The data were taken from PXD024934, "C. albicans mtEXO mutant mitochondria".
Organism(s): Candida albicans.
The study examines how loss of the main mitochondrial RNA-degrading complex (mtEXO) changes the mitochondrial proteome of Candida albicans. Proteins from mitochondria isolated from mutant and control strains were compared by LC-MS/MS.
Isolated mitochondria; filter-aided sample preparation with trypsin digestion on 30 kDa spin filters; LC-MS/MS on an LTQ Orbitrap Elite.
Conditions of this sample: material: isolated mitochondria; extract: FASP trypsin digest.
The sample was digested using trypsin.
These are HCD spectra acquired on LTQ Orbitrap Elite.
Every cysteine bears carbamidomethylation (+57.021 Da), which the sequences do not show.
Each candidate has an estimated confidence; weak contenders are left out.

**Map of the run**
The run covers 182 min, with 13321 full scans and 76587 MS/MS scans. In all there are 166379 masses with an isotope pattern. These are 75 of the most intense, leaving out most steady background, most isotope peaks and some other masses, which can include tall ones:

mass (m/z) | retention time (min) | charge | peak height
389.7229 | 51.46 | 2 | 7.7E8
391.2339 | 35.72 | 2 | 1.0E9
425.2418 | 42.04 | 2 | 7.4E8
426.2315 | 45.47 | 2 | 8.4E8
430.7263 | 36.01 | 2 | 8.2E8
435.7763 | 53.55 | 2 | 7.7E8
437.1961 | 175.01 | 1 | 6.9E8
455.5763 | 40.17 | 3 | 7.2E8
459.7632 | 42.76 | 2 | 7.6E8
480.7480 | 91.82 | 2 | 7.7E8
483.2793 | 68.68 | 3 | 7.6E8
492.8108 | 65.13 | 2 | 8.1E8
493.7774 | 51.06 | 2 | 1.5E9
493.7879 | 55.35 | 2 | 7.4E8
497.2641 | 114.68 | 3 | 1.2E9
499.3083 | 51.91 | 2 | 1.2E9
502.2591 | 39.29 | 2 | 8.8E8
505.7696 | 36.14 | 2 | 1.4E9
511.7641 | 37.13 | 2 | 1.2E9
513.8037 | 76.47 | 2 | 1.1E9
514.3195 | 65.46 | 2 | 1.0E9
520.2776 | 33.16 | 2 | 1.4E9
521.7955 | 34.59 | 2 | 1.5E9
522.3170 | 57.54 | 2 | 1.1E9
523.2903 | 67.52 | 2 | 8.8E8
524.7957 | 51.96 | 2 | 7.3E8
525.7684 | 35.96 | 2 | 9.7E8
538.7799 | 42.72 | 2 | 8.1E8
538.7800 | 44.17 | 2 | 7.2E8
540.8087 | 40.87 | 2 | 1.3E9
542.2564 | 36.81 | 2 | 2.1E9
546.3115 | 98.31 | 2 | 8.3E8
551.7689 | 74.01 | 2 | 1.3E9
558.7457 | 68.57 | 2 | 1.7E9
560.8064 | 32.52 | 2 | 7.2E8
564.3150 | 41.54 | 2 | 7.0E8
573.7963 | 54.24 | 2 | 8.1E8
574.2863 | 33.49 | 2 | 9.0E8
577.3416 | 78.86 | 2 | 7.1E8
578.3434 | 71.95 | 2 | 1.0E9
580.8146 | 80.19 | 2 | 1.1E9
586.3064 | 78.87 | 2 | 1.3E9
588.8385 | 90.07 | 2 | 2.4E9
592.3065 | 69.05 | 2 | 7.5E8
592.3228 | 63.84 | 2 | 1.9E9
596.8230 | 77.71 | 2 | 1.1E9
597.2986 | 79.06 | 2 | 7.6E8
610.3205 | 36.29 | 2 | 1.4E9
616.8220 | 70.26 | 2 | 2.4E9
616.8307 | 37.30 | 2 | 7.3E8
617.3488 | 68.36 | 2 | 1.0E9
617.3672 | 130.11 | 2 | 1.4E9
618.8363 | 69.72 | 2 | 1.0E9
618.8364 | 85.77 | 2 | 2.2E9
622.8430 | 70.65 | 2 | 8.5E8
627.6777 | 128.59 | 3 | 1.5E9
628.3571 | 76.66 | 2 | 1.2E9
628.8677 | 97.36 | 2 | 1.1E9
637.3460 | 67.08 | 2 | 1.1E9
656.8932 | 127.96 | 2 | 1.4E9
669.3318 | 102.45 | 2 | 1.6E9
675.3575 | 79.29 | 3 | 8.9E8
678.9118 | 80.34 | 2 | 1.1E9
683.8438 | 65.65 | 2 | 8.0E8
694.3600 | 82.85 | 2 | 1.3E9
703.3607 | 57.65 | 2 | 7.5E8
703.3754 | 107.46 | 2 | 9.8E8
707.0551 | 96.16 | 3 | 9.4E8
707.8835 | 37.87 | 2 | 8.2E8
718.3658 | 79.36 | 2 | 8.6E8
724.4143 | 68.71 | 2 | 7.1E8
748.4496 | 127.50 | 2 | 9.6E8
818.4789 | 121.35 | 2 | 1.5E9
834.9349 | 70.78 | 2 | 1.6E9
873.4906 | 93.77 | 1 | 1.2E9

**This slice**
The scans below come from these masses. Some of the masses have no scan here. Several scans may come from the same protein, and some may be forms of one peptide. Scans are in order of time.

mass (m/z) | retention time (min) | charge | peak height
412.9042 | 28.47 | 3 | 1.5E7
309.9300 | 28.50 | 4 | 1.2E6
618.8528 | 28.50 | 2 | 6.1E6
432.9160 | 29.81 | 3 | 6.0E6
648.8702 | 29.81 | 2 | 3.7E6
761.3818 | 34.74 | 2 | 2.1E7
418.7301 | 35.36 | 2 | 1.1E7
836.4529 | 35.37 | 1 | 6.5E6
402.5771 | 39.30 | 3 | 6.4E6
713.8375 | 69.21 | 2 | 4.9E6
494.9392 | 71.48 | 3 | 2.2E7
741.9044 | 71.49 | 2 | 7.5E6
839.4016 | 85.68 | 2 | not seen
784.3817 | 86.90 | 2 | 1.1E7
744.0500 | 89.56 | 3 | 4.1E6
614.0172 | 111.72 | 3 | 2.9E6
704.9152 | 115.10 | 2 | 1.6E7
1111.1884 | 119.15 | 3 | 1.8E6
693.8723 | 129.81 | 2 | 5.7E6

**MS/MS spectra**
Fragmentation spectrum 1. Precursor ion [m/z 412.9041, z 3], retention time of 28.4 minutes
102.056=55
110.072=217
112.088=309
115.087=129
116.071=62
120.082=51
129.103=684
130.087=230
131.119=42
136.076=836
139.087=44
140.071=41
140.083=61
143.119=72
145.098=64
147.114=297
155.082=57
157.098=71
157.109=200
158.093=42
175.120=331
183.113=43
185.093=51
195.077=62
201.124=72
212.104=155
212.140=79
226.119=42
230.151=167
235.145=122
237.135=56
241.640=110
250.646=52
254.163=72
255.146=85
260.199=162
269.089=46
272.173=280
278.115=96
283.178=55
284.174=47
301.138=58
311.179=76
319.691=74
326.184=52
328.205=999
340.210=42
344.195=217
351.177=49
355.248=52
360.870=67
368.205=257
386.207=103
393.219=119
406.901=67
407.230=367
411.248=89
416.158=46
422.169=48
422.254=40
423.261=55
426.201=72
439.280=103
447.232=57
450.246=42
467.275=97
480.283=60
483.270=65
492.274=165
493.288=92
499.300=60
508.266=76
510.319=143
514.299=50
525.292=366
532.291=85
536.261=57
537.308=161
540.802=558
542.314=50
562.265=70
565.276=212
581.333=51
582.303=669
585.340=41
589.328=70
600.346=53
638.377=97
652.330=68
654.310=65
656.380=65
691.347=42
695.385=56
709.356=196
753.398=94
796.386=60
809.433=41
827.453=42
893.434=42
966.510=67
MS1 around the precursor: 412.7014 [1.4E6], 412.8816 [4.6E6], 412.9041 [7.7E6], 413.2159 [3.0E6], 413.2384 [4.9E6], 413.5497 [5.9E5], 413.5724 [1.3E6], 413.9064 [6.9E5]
Candidate: RPGGVDLNRPR
Assignment confidence: 0.99
Annotated peaks: y5++ = 328.205 | int. GV-CO = 129.103 | b6+ = 582.303 | y10++ = 540.802 | precursor-NH3+++ = 407.230 | y4-NH3+ = 525.292 | y1+ = 175.120 | imm. R-NH3 = 112.088 | y2+ = 272.173 | b4+ = 368.205 | b6-NH3+ = 565.276 | y1-H2O+ = 157.109 | y9++ = 492.274 | int. PGG = 212.104 | a5+ = 439.280 | y5-NH3+ = 638.377 | b5+ = 467.275 | y6-NH3+ = 753.398 | y3-NH3+ = 411.248 | y2-NH3+ = 255.146 | y10-NH3++ = 532.291 | y5-NH3++ = 319.691 | int. PGGVD = 426.201 | b2+ = 254.163 | int. GV = 157.098 | precursor-H2O+++ = 406.901 | y10+++ = 360.870 | y9-NH3+ = 966.510 | b9++ = 483.270 | int. PG = 155.082 | b7+ = 695.385 | b2-NH3+ = 237.135 | y4+ = 542.314 | b4-NH3+ = 351.177 | a4+ = 340.210 | y1-NH3+ = 158.093 | b5-NH3+ = 450.246 | b8+ = 809.433
Probable second peptide in the scan: TKNPSGDGGYLK [z=3] - y1+ = 147.114 | b2+ = 230.151 | y2+ = 260.199 | b3+ = 344.195 | y3+ = 423.261 | y4+ = 480.283 | y5+ = 537.308 | y6+ = 652.330 | y7+ = 709.356 | y8+ = 796.386

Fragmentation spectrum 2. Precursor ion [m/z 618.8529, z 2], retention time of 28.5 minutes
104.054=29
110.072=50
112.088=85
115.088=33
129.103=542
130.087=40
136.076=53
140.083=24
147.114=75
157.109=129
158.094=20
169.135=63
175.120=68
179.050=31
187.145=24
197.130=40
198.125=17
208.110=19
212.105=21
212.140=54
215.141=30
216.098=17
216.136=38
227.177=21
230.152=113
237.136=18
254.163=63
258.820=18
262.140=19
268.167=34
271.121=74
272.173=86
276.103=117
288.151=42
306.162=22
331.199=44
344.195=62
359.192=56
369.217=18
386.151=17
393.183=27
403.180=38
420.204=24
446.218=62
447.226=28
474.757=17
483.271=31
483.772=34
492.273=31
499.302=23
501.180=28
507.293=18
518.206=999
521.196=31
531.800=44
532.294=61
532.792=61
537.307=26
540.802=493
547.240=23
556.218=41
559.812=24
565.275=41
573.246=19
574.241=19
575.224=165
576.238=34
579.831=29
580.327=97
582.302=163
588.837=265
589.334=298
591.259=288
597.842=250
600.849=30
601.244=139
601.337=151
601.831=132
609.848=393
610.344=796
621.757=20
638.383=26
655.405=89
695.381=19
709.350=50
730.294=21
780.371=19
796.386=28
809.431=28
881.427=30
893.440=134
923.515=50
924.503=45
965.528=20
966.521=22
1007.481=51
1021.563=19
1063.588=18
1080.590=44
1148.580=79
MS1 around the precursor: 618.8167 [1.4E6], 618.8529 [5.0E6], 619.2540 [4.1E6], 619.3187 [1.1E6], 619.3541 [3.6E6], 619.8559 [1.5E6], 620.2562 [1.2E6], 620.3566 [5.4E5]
The same neutral mass as scan 1, at another charge and at about the same time. Recurring here: scan 1's b6+, b7+, b8+, b9++, y1+, y2+, y9++ and y10++.
Candidate: RPGGVDLNRPR
Assignment confidence: 0.99
Annotated peaks: precursor-NH3++ = 610.344 | y10++ = 540.802 | precursor-H2O++ = 609.848 | b6+ = 582.302 | y1-H2O+ = 157.109 | y5+ = 655.405 | y2+ = 272.173 | imm. R-NH3 = 112.088 | y1+ = 175.120 | b2+ = 254.163 | y10-NH3++ isotope = 532.792 | y10-NH3++ = 532.294 | b10++ = 531.800 | y10+ = 1080.590 | b6-NH3+ = 565.275 | b9++ isotope = 483.772 | b9++ = 483.271 | y9++ = 492.273 | b8+ = 809.431 | y5-NH3+ = 638.383 | y9-NH3+ = 966.521 | int. PGG = 212.105 | y1-NH3+ = 158.094 | b9+ = 965.528 | b7+ = 695.381 | b2-NH3+ = 237.136 | b9-NH3++ = 474.757
Probable second peptide in the scan: TKNPSGDGGYLK [z=2] - y1+ = 147.114 | b2+ = 230.152 | b3+ = 344.195 | y5+ = 537.307 | y8+ = 796.386 | y9+ = 893.440 | y10+ = 1007.481

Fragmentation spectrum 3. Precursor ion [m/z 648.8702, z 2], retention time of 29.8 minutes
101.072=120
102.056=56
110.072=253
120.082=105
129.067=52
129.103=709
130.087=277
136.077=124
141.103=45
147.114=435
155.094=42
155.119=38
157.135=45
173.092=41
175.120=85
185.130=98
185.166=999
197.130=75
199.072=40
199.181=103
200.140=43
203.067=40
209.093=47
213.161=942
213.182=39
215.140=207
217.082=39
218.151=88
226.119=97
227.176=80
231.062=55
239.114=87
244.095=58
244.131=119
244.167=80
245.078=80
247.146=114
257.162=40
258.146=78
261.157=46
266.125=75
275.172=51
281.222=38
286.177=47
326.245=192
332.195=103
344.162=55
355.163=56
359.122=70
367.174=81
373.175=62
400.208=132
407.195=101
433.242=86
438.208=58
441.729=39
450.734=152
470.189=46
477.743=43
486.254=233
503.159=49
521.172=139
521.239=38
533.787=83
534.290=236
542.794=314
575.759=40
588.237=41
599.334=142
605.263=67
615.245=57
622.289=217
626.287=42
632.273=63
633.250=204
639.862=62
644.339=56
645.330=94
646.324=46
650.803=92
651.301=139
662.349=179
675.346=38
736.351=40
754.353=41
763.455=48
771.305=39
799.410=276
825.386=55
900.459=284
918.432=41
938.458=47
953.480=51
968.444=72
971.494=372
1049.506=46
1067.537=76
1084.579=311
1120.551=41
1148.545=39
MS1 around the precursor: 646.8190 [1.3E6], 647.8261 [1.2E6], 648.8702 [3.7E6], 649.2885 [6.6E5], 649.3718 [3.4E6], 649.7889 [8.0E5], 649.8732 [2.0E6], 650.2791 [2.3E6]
Candidate: VLLATHQTTGQK
Assignment confidence: 0.99
Annotated peaks: a2+ = 185.166 | b2+ = 213.161 | y1-H2O+ = 129.103 | y1+ = 147.114 | y9+ = 971.494 | y10++ = 542.794 | y10+ = 1084.579 | y8+ = 900.459 | y1-NH3+ = 130.087 | y7+ = 799.410 | imm. H = 110.072 | y5+ = 534.290 | y9++ = 486.254 | b3+ = 326.245 | y6+ = 662.349 | y8++ = 450.734 | y11++ = 599.334 | y7++ = 400.208 | imm. Q = 101.072 | y3+ = 332.195 | int. LL-CO = 199.181 | int. LA = 185.130 | y6-NH3+ = 645.330 | int. TH = 239.114 | y4+ = 433.242 | y10-H2O++ = 533.787 | int. THQ = 367.174 | int. LL = 227.176 | y2-NH3+ = 258.146 | int. HQ = 266.125 | precursor-H2O++ = 639.862 | int. ATHQ = 438.208 | y6-H2O+ = 644.339 | y9-H2O+ = 953.480 | y2+ = 275.172 | b7+ = 763.455 | int. LAT = 286.177 | int. LA-CO = 157.135 | int. AT = 173.092 | y2-H2O+ = 257.162 | y8-H2O++ = 441.729

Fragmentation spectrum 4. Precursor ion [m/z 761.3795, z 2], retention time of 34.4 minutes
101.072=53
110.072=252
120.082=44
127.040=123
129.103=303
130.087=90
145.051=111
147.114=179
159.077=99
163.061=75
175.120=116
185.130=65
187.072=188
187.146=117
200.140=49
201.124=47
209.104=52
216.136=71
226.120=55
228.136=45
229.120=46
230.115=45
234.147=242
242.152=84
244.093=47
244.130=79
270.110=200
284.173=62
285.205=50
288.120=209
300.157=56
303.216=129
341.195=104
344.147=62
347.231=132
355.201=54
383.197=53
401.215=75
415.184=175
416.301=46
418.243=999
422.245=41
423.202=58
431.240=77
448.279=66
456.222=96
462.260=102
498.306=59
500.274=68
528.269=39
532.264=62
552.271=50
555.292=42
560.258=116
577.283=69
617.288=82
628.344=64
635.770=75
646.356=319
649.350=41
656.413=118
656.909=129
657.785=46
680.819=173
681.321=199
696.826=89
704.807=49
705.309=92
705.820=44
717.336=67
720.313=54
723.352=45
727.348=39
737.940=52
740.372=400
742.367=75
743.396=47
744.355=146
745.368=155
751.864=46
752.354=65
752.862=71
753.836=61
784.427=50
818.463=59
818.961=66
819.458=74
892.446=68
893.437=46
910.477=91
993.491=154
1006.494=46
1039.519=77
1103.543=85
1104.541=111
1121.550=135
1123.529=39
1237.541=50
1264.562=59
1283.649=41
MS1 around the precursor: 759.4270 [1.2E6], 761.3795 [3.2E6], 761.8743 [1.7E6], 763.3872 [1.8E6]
Candidate: GETIQTENNSTLSK
Assignment confidence: 0.99
Annotated peaks: y1-H2O+ = 129.103 | y2+ = 234.147 | b3+ = 288.120 | b3-H2O+ = 270.110 | b2+ = 187.072 | y1+ = 147.114 | y9+ = 993.491 | y10+ = 1121.550 | y3+ = 347.231 | y10-H2O+ isotope = 1104.541 | a2+ = 159.077 | y1-NH3+ = 130.087 | y10-H2O+ = 1103.543 | y2-H2O+ = 216.136 | precursor-NH3++ = 752.862 | y8+ = 892.446 | y4+ = 448.279 | imm. Q = 101.072 | b4-H2O+ = 383.197 | y10-H2O++ = 552.271 | y6+ = 649.350

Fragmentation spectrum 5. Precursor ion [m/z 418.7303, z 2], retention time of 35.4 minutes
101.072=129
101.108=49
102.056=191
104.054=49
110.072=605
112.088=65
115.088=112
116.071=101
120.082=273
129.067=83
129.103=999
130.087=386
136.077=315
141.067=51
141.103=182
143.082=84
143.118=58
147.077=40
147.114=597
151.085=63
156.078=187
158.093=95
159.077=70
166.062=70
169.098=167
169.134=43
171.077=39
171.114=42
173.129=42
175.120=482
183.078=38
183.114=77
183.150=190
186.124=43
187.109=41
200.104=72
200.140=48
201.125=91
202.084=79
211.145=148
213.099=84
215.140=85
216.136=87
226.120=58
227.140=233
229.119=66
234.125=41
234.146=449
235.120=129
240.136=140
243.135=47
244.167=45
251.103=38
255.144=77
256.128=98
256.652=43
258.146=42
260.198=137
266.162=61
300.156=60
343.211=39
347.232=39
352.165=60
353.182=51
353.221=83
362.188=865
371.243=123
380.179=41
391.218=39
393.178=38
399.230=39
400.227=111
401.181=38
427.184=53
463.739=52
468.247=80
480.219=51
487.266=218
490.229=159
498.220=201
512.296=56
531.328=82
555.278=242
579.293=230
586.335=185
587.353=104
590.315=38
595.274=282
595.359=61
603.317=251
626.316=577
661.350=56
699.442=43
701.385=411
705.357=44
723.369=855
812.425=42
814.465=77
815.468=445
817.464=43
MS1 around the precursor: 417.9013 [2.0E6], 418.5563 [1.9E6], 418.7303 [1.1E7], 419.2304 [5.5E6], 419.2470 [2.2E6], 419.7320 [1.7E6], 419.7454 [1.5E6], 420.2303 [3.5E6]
Candidate: IGDFGISK
Assignment confidence: 0.90
Annotated peaks: y1-H2O+ = 129.103 | y7++ = 362.188 | y7+ = 723.369 | y1+ = 147.114 | y2+ = 234.146 | y1-NH3+ = 130.087 | imm. F = 120.082 | b6+ = 603.317 | b5+ = 490.229 | y2-H2O+ = 216.136 | a2+ = 143.118 | y7-H2O++ = 353.182 | imm. K = 101.108 | y7-H2O+ = 705.357 | a3+ = 258.146 | b2+ = 171.114 | y3+ = 347.232

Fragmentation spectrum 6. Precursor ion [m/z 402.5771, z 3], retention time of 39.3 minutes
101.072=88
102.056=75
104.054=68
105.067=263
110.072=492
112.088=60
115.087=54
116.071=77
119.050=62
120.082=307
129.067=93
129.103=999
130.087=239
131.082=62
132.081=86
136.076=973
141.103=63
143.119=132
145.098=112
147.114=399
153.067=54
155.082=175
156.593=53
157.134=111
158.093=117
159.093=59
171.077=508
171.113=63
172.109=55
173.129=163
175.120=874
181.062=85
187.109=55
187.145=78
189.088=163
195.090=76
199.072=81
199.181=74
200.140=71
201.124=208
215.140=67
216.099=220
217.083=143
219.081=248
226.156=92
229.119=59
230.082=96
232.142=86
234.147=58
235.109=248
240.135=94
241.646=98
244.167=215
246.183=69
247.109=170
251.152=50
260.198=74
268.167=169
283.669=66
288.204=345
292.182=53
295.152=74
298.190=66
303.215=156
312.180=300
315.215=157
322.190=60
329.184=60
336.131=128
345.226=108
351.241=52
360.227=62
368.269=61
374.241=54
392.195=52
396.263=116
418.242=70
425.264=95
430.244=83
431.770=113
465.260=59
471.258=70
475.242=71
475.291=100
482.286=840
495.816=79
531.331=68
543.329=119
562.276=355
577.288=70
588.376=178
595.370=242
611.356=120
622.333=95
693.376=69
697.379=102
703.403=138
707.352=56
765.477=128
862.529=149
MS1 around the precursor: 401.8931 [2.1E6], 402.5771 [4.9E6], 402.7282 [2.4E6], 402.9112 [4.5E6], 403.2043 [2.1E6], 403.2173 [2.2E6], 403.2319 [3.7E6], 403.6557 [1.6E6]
Candidate: SQKPGLLGLHR
Assignment confidence: 0.99
Annotated peaks: y1+ = 175.120 | y4+ = 482.286 | imm. H = 110.072 | y2+ = 312.180 | y5+ = 595.370 | b2+ = 216.099 | int. PGL = 268.167 | y8+ = 862.529 | y7+ = 765.477 | b6+ = 611.356 | y1-NH3+ = 158.093 | int. KPGL = 396.263 | y8++ = 431.770 | y4++ = 241.646 | y3+ = 425.264 | imm. Q = 101.072 | b2-NH3+ = 199.072 | y9++ = 495.816 | y2-NH3+ = 295.152 | y5++ = 298.190 | imm. R-NH3 = 112.088 | y4-NH3+ = 465.260 | y2++ = 156.593

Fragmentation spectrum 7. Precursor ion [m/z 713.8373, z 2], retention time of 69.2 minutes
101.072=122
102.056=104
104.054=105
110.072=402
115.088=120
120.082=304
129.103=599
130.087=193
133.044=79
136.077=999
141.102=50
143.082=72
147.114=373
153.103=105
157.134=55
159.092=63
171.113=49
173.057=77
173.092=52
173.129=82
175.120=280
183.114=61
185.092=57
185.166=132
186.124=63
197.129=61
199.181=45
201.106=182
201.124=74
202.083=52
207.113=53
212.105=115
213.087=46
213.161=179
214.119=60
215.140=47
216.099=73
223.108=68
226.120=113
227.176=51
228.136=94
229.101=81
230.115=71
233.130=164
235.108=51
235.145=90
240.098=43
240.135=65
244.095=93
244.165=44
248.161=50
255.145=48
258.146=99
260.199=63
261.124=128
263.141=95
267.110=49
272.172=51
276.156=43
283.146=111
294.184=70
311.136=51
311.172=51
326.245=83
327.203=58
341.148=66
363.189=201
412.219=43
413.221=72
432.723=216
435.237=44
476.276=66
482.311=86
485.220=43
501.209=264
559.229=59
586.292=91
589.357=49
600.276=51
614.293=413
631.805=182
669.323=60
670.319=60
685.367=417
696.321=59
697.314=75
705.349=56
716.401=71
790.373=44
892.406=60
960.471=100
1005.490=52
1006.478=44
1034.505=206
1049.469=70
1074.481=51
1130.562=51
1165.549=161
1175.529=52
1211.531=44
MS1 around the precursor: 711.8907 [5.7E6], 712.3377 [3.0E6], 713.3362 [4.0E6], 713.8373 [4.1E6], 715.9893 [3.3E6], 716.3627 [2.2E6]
Candidate: YPMSNEDLISEK picked at isotope +1
Assignment confidence: 0.99
Annotated peaks: imm. Y = 136.077 | y1-H2O+ = 129.103 | y1+ = 147.114 | y9+ = 1034.505 | y3+ = 363.189 | y1-NH3+ = 130.087 | y11++ = 631.805 | a2+ = 233.130 | y10+ = 1165.549 | b2+ = 261.124 | imm. M = 104.054 | imm. E = 102.056 | y2-H2O+ = 258.146 | y4+ = 476.276 | y5+ = 589.357 | y2+ = 276.156

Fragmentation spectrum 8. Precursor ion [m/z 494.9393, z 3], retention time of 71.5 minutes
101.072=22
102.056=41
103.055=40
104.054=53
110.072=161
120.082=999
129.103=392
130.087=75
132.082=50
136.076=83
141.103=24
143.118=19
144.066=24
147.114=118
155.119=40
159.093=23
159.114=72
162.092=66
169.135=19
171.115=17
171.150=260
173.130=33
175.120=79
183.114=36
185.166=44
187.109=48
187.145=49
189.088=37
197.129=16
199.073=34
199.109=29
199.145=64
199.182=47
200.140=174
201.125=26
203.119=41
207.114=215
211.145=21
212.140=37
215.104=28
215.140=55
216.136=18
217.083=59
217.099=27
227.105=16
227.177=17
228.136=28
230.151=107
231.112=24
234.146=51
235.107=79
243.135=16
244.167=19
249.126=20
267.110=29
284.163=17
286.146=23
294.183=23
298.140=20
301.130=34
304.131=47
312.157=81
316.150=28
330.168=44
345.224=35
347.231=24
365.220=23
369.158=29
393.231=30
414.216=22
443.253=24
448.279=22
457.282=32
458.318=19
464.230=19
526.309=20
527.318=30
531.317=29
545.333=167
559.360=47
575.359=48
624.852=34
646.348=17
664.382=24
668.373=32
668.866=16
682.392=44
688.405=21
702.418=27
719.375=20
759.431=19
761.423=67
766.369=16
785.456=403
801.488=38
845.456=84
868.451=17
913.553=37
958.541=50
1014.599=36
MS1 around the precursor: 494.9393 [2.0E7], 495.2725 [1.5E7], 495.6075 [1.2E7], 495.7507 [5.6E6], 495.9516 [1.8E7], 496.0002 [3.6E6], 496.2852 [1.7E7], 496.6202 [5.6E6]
Candidate: FSSFTKPETIGLR
Assignment confidence: 0.99
Annotated peaks: imm. F = 120.082 | y7+ = 785.456 | a2+ = 207.114 | y1+ = 175.120 | b2+ = 235.107 | y5+ = 559.360 | b3-H2O+ = 304.131 | imm. E = 102.056 | y8+ = 913.553 | y9+ = 1014.599 | y3+ = 345.224 | y11++ = 624.852 | y12++ = 668.373 | y8++ = 457.282 | y7++ = 393.231 | b2-H2O+ = 217.099 | y8-H2O++ = 448.279 | y6+ = 688.405 | y4+ = 458.318

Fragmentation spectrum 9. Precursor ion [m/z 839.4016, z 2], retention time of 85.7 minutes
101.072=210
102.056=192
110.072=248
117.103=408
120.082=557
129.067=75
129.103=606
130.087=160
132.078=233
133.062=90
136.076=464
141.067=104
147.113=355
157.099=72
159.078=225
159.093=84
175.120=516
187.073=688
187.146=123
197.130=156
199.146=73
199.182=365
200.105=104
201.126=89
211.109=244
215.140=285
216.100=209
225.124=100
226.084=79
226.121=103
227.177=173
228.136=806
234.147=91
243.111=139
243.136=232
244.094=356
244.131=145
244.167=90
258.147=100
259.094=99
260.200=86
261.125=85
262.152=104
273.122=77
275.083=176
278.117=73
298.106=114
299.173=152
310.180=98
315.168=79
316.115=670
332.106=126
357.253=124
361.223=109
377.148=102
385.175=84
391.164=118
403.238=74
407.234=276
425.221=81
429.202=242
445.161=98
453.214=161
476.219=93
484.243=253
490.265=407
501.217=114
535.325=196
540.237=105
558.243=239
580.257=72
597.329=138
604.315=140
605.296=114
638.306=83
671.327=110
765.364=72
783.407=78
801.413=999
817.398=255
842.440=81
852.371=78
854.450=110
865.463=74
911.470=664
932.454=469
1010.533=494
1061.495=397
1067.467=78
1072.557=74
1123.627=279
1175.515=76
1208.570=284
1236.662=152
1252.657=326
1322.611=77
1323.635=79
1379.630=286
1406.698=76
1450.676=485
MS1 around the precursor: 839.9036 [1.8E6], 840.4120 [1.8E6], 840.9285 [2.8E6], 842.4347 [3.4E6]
Candidate: VQAGNFEMPVDEVSR
Assignment confidence: 0.99
Annotated peaks: y7+ = 801.413 | b2+ = 228.136 | imm. F = 120.082 | y1+ = 175.120 | y13+ = 1450.676 | y8+ = 932.454 | y4+ = 490.265 | y9+ = 1061.495 | y12+ = 1379.630 | y10+ = 1208.570 | b2-NH3+ = 211.109 | imm. Q = 101.072 | imm. E = 102.056 | b5-NH3+ = 453.214 | b3+ = 299.173 | int. AGN = 243.111 | int. NFE = 391.164 | y5+ = 605.296 | y3+ = 361.223 | y2+ = 262.152 | y7-H2O+ = 783.407 | y11+ = 1322.611

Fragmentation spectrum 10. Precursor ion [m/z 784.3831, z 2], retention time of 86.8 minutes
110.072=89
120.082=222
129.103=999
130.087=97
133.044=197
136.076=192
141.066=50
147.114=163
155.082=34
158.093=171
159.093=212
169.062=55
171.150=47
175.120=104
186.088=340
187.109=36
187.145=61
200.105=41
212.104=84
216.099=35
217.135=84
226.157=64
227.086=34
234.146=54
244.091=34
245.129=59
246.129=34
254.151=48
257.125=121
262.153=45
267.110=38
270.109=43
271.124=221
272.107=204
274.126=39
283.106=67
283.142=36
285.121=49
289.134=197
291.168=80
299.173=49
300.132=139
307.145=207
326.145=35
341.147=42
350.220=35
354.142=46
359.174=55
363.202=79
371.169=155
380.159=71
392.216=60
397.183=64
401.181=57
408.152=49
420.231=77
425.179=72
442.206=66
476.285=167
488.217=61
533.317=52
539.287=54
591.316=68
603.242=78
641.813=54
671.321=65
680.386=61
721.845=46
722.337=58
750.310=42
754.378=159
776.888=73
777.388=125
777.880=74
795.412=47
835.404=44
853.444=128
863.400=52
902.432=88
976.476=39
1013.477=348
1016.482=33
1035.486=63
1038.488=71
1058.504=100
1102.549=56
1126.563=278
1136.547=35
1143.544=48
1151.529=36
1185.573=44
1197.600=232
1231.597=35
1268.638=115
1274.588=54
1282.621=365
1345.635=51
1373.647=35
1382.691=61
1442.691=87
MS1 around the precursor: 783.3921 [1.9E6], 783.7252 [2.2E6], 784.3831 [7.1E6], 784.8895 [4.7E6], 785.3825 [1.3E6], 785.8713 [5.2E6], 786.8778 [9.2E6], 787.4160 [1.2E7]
Candidate: NANAALCVYDITSR
Assignment confidence: 0.99
Annotated peaks: y8+ = 1013.477 | b2+ = 186.088 | y9+ = 1126.563 | y10+ = 1197.600 | imm. C(cam) = 133.044 | imm. Y = 136.076 | a2+ = 158.093 | y4+ = 476.285 | y6+ = 754.378 | b4+ = 371.169 | b3+ = 300.132 | y7+ = 853.444 | int. ANA = 257.125 | y11+ = 1268.638 | y1+ = 175.120 | y3+ = 363.202 | b5-NH3+ = 425.179 | y5+ = 591.316 | b3-NH3+ = 283.106 | b5+ = 442.206 | y12+ = 1382.691 | y2-NH3+ = 245.129 | b2-NH3+ = 169.062 | b4-NH3+ = 354.142 | y2+ = 262.153

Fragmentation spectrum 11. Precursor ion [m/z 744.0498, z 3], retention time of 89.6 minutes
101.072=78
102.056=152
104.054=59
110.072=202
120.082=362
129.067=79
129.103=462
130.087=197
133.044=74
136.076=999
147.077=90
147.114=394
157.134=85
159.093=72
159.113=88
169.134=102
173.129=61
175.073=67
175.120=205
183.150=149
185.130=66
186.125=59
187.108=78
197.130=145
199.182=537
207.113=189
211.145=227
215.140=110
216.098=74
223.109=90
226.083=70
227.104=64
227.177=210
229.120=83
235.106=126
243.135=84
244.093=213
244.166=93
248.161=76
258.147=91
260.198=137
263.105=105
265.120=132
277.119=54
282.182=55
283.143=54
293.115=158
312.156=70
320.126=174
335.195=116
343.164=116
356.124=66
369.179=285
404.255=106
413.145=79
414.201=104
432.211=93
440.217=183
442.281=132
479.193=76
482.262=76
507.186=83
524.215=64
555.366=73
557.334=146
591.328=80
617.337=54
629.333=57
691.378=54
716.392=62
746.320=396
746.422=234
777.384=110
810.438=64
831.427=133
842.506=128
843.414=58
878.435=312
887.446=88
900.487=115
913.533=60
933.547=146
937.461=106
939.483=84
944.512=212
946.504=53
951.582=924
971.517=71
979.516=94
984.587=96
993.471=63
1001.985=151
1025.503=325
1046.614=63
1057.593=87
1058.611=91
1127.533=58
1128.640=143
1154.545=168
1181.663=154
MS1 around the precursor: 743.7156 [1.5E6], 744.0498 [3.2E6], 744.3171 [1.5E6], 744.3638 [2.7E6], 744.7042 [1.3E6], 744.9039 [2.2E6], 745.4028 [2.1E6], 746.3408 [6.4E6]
Candidate: LLETSCGSPHYAAPEIVSGLK picked at isotope +1
Assignment confidence: 0.99
Annotated peaks: imm. Y = 136.076 | a2+ = 199.182 | y1-H2O+ = 129.103 | y1+ = 147.114 | y17-NH3++ = 878.435 | int. AAPE = 369.179 | b2+ = 227.177 | imm. H = 110.072 | y1-NH3+ = 130.087 | imm. E = 102.056 | y19++ = 1001.985 | y2+ = 260.198 | y8+ = 842.506 | y18++ = 937.461 | y4+ = 404.255 | y10+ = 984.587 | int. SGL = 258.147 | y3++ = 159.113 | imm. C(cam) = 133.044 | y19-NH3++ = 993.471 | y9+ = 913.533 | y16++ = 843.414 | y13++ = 691.378

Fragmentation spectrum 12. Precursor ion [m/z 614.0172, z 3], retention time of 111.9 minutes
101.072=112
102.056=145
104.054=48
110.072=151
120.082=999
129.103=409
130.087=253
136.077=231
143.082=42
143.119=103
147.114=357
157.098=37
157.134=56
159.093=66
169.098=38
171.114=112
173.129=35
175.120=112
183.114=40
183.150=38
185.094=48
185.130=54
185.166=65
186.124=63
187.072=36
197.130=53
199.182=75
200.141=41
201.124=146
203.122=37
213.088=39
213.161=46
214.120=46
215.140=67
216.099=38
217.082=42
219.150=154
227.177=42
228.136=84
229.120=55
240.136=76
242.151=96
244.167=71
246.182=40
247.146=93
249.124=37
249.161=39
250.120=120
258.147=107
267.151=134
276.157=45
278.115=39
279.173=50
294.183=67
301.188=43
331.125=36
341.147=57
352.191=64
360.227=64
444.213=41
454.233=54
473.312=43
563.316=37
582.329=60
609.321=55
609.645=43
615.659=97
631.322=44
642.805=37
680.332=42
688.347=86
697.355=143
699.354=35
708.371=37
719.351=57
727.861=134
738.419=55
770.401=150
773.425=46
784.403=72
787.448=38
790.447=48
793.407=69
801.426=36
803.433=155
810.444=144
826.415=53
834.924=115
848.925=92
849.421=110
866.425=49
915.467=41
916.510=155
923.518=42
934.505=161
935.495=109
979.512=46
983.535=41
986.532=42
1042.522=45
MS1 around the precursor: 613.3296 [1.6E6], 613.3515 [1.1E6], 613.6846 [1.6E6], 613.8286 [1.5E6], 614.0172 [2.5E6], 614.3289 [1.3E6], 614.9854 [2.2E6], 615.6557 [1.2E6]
Candidate: DLKPENLLLDSQLNVK picked at isotope +1
Assignment confidence: 0.99
Annotated peaks: y1-H2O+ = 129.103 | y1+ = 147.114 | y1-NH3+ = 130.087 | y7+ = 803.433 | y8+ = 916.510 | a2+ = 201.124 | imm. E = 102.056 | b7+ = 810.444 | b6+ = 697.355 | imm. Q = 101.072 | b7-NH3+ = 793.407 | y3+ = 360.227 | b2+ = 229.120 | y4+ = 473.312 | y5++ = 301.188 | b6-NH3+ = 680.332 | b8+ = 923.518 | y2+ = 246.182

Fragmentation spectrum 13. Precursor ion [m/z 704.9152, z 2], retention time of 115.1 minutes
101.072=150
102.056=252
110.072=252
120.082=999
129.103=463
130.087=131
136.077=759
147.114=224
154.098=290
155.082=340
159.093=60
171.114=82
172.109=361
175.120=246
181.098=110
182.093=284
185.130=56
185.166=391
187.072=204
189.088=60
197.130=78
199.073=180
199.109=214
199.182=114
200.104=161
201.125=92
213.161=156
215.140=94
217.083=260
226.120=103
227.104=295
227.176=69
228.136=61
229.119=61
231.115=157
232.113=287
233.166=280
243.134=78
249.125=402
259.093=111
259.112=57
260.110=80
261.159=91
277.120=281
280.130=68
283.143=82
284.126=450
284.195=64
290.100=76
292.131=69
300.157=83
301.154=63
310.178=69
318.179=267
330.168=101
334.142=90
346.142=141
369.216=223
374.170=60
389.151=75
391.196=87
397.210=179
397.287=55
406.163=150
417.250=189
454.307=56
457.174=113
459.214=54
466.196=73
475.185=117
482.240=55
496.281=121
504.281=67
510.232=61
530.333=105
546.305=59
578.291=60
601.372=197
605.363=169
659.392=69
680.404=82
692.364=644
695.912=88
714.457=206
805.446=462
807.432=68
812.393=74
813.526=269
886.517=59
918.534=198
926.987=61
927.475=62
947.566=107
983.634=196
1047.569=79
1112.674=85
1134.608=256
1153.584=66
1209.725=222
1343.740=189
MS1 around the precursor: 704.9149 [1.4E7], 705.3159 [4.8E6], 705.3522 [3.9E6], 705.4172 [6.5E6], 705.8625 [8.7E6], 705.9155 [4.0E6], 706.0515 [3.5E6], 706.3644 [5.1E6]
Candidate: QAPEGIVIALVGNK
Assignment confidence: 0.99
Annotated peaks: y1-H2O+ = 129.103 | int. PEG = 284.126 | a2+ = 172.109 | b2-H2O+ = 182.093 | y8+ = 813.526 | y3+ = 318.179 | imm. E = 102.056 | y1+ = 147.114 | y12+ = 1209.725 | y7+ = 714.457 | y6+ = 601.372 | y10+ = 983.634 | y4+ = 417.250 | int. PEGI = 397.210 | y12++ = 605.363 | b2+ = 200.104 | a1+ = 101.072 | y1-NH3+ = 130.087 | int. PEGIV = 496.281 | y5+ = 530.333 | y2+ = 261.159 | precursor-H2O++ = 695.912 | y11+ = 1112.674 | int. EGI = 300.157 | b5-NH3+ = 466.196 | b3-NH3+ = 280.130 | y3-NH3+ = 301.154 | b6-H2O+ = 578.291 | int. IVIA = 397.287

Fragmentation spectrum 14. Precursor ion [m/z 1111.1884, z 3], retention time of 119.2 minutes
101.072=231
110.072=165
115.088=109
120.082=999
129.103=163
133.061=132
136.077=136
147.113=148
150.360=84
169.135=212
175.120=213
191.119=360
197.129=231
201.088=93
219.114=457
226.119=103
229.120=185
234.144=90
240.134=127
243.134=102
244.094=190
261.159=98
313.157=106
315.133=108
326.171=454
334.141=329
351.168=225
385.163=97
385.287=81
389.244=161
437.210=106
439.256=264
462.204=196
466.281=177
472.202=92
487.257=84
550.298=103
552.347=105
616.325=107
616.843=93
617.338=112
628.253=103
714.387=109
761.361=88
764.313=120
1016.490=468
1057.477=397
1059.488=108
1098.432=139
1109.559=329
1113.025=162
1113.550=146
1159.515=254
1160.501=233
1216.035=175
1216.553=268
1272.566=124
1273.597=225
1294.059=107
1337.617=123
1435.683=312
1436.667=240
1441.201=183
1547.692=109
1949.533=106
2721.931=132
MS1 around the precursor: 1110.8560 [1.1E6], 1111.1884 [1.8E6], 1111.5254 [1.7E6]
Candidate: FADQPVEILGFPCNQFGHQEPGTNEEIEK picked at isotope +1
Assignment confidence: 0.80
Other possibilities: FADQPVEILGFPCN[+0.9840]QFGHQEPGTNEEIEK, 0.10
Annotated peaks (best match): imm. F = 120.082 | y9+ = 1016.490 | b2+ = 219.114 | int. PVE = 326.171 | y18++ = 1057.477 | a2+ = 191.119 | b3+ = 334.141 | int. PVEI = 439.256 | y20++ = 1159.515 | imm. Q = 101.072 | y11+ = 1273.597 | b4+ = 462.204 | y21++ = 1216.035 | imm. H = 110.072 | y1-H2O+ = 129.103 | y3+ = 389.244 | y1+ = 147.113 | y27-H2O++ = 1547.692 | int. ADQ = 315.133 | y6+ = 761.361

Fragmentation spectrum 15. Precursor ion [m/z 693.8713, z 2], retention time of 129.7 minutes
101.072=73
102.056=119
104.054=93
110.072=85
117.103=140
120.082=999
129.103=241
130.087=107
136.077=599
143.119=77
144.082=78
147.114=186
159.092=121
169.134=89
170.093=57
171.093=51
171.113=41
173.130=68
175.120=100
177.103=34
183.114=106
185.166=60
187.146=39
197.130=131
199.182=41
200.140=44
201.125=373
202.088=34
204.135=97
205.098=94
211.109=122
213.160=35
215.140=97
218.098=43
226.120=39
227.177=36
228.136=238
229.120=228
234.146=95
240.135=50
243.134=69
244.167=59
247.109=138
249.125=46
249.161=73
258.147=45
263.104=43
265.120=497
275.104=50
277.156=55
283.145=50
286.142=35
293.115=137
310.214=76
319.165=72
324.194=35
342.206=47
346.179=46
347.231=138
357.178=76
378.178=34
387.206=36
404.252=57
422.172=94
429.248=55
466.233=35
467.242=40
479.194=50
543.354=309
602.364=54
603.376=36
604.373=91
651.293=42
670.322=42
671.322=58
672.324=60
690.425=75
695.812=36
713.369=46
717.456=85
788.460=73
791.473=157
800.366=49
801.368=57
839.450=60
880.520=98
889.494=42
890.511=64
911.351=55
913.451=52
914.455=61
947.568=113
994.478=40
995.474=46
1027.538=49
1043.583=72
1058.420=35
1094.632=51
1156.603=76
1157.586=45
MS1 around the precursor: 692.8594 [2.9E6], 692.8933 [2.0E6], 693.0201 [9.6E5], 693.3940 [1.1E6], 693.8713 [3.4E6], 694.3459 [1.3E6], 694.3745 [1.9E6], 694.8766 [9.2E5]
Candidate: EYFGVTFPVLSK
Assignment confidence: 0.99
Annotated peaks: imm. F = 120.082 | imm. Y = 136.077 | a2+ = 265.120 | y5+ = 543.354 | y1-H2O+ = 129.103 | y1+ = 147.114 | y7+ = 791.473 | y3+ = 347.231 | b2+ = 293.115 | a1+ = 102.056 | y9+ = 947.568 | y1-NH3+ = 130.087 | y2+ = 234.146 | b3-H2O+ = 422.172 | int. PVL = 310.214 | y6+ = 690.425 | y10+ = 1094.632 | b4-H2O+ = 479.194 | int. GVT-H2O = 240.135 | b2-H2O+ = 275.104 | int. TFP = 346.179 | int. GVT = 258.147

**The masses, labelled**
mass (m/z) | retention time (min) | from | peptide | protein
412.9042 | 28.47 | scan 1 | RPGGVDLNRPR | YPT52
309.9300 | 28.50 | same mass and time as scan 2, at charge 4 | RPGGVDLNRPR | YPT52
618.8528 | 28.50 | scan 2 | RPGGVDLNRPR | YPT52
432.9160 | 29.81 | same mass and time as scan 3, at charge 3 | VLLATHQTTGQK | GIN4
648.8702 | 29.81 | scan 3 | VLLATHQTTGQK | GIN4
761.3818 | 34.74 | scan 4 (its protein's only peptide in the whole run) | GETIQTENNSTLSK | Uncharacterized protein (Q5A1A5) (rests on one peptide)
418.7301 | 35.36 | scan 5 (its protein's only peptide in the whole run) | IGDFGISK | STE11 (rests on one peptide)
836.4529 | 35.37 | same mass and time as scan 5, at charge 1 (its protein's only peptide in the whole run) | IGDFGISK | STE11 (rests on one peptide)
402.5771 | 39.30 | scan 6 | SQKPGLLGLHR | GPX2
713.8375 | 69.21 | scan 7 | YPMSNEDLISEK picked at isotope +1 | GIN4
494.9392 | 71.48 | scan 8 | FSSFTKPETIGLR | GPX2
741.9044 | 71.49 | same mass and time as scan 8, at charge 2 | FSSFTKPETIGLR | GPX2
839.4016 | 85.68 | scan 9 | VQAGNFEMPVDEVSR | GIN4
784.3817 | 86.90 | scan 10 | NANAALCVYDITSR | YPT52
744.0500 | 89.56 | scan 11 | LLETSCGSPHYAAPEIVSGLK picked at isotope +1 | GIN4
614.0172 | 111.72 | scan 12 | DLKPENLLLDSQLNVK picked at isotope +1 | GIN4
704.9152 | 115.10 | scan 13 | QAPEGIVIALVGNK | YPT52
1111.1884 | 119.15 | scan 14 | FADQPVEILGFPCNQFGHQEPGTNEEIEK picked at isotope +1 (uncertain) | GPX2
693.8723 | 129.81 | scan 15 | EYFGVTFPVLSK | GPX2

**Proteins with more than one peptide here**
- Scans 1, 2, 10 and 13: 3 peptides of Rab family GTPase (YPT52, A0A1D8PFT9). These scans cover residues 86-99, 115-128 and 201-211 of its 221 residues.
- Scans 3, 7, 9, 11 and 12: 5 peptides of Serine/threonine-protein kinase GIN4 (GIN4, Q59W62). These scans cover residues 42-53, 158-173, 188-208, 245-259 and 291-302 of its 1349 residues.
- Scans 6, 8, 14 and 15: 4 peptides of Glutathione peroxidase (GPX2, Q59WW8). These scans cover residues 52-80, 84-95, 112-122 and 142-154 of its 163 residues.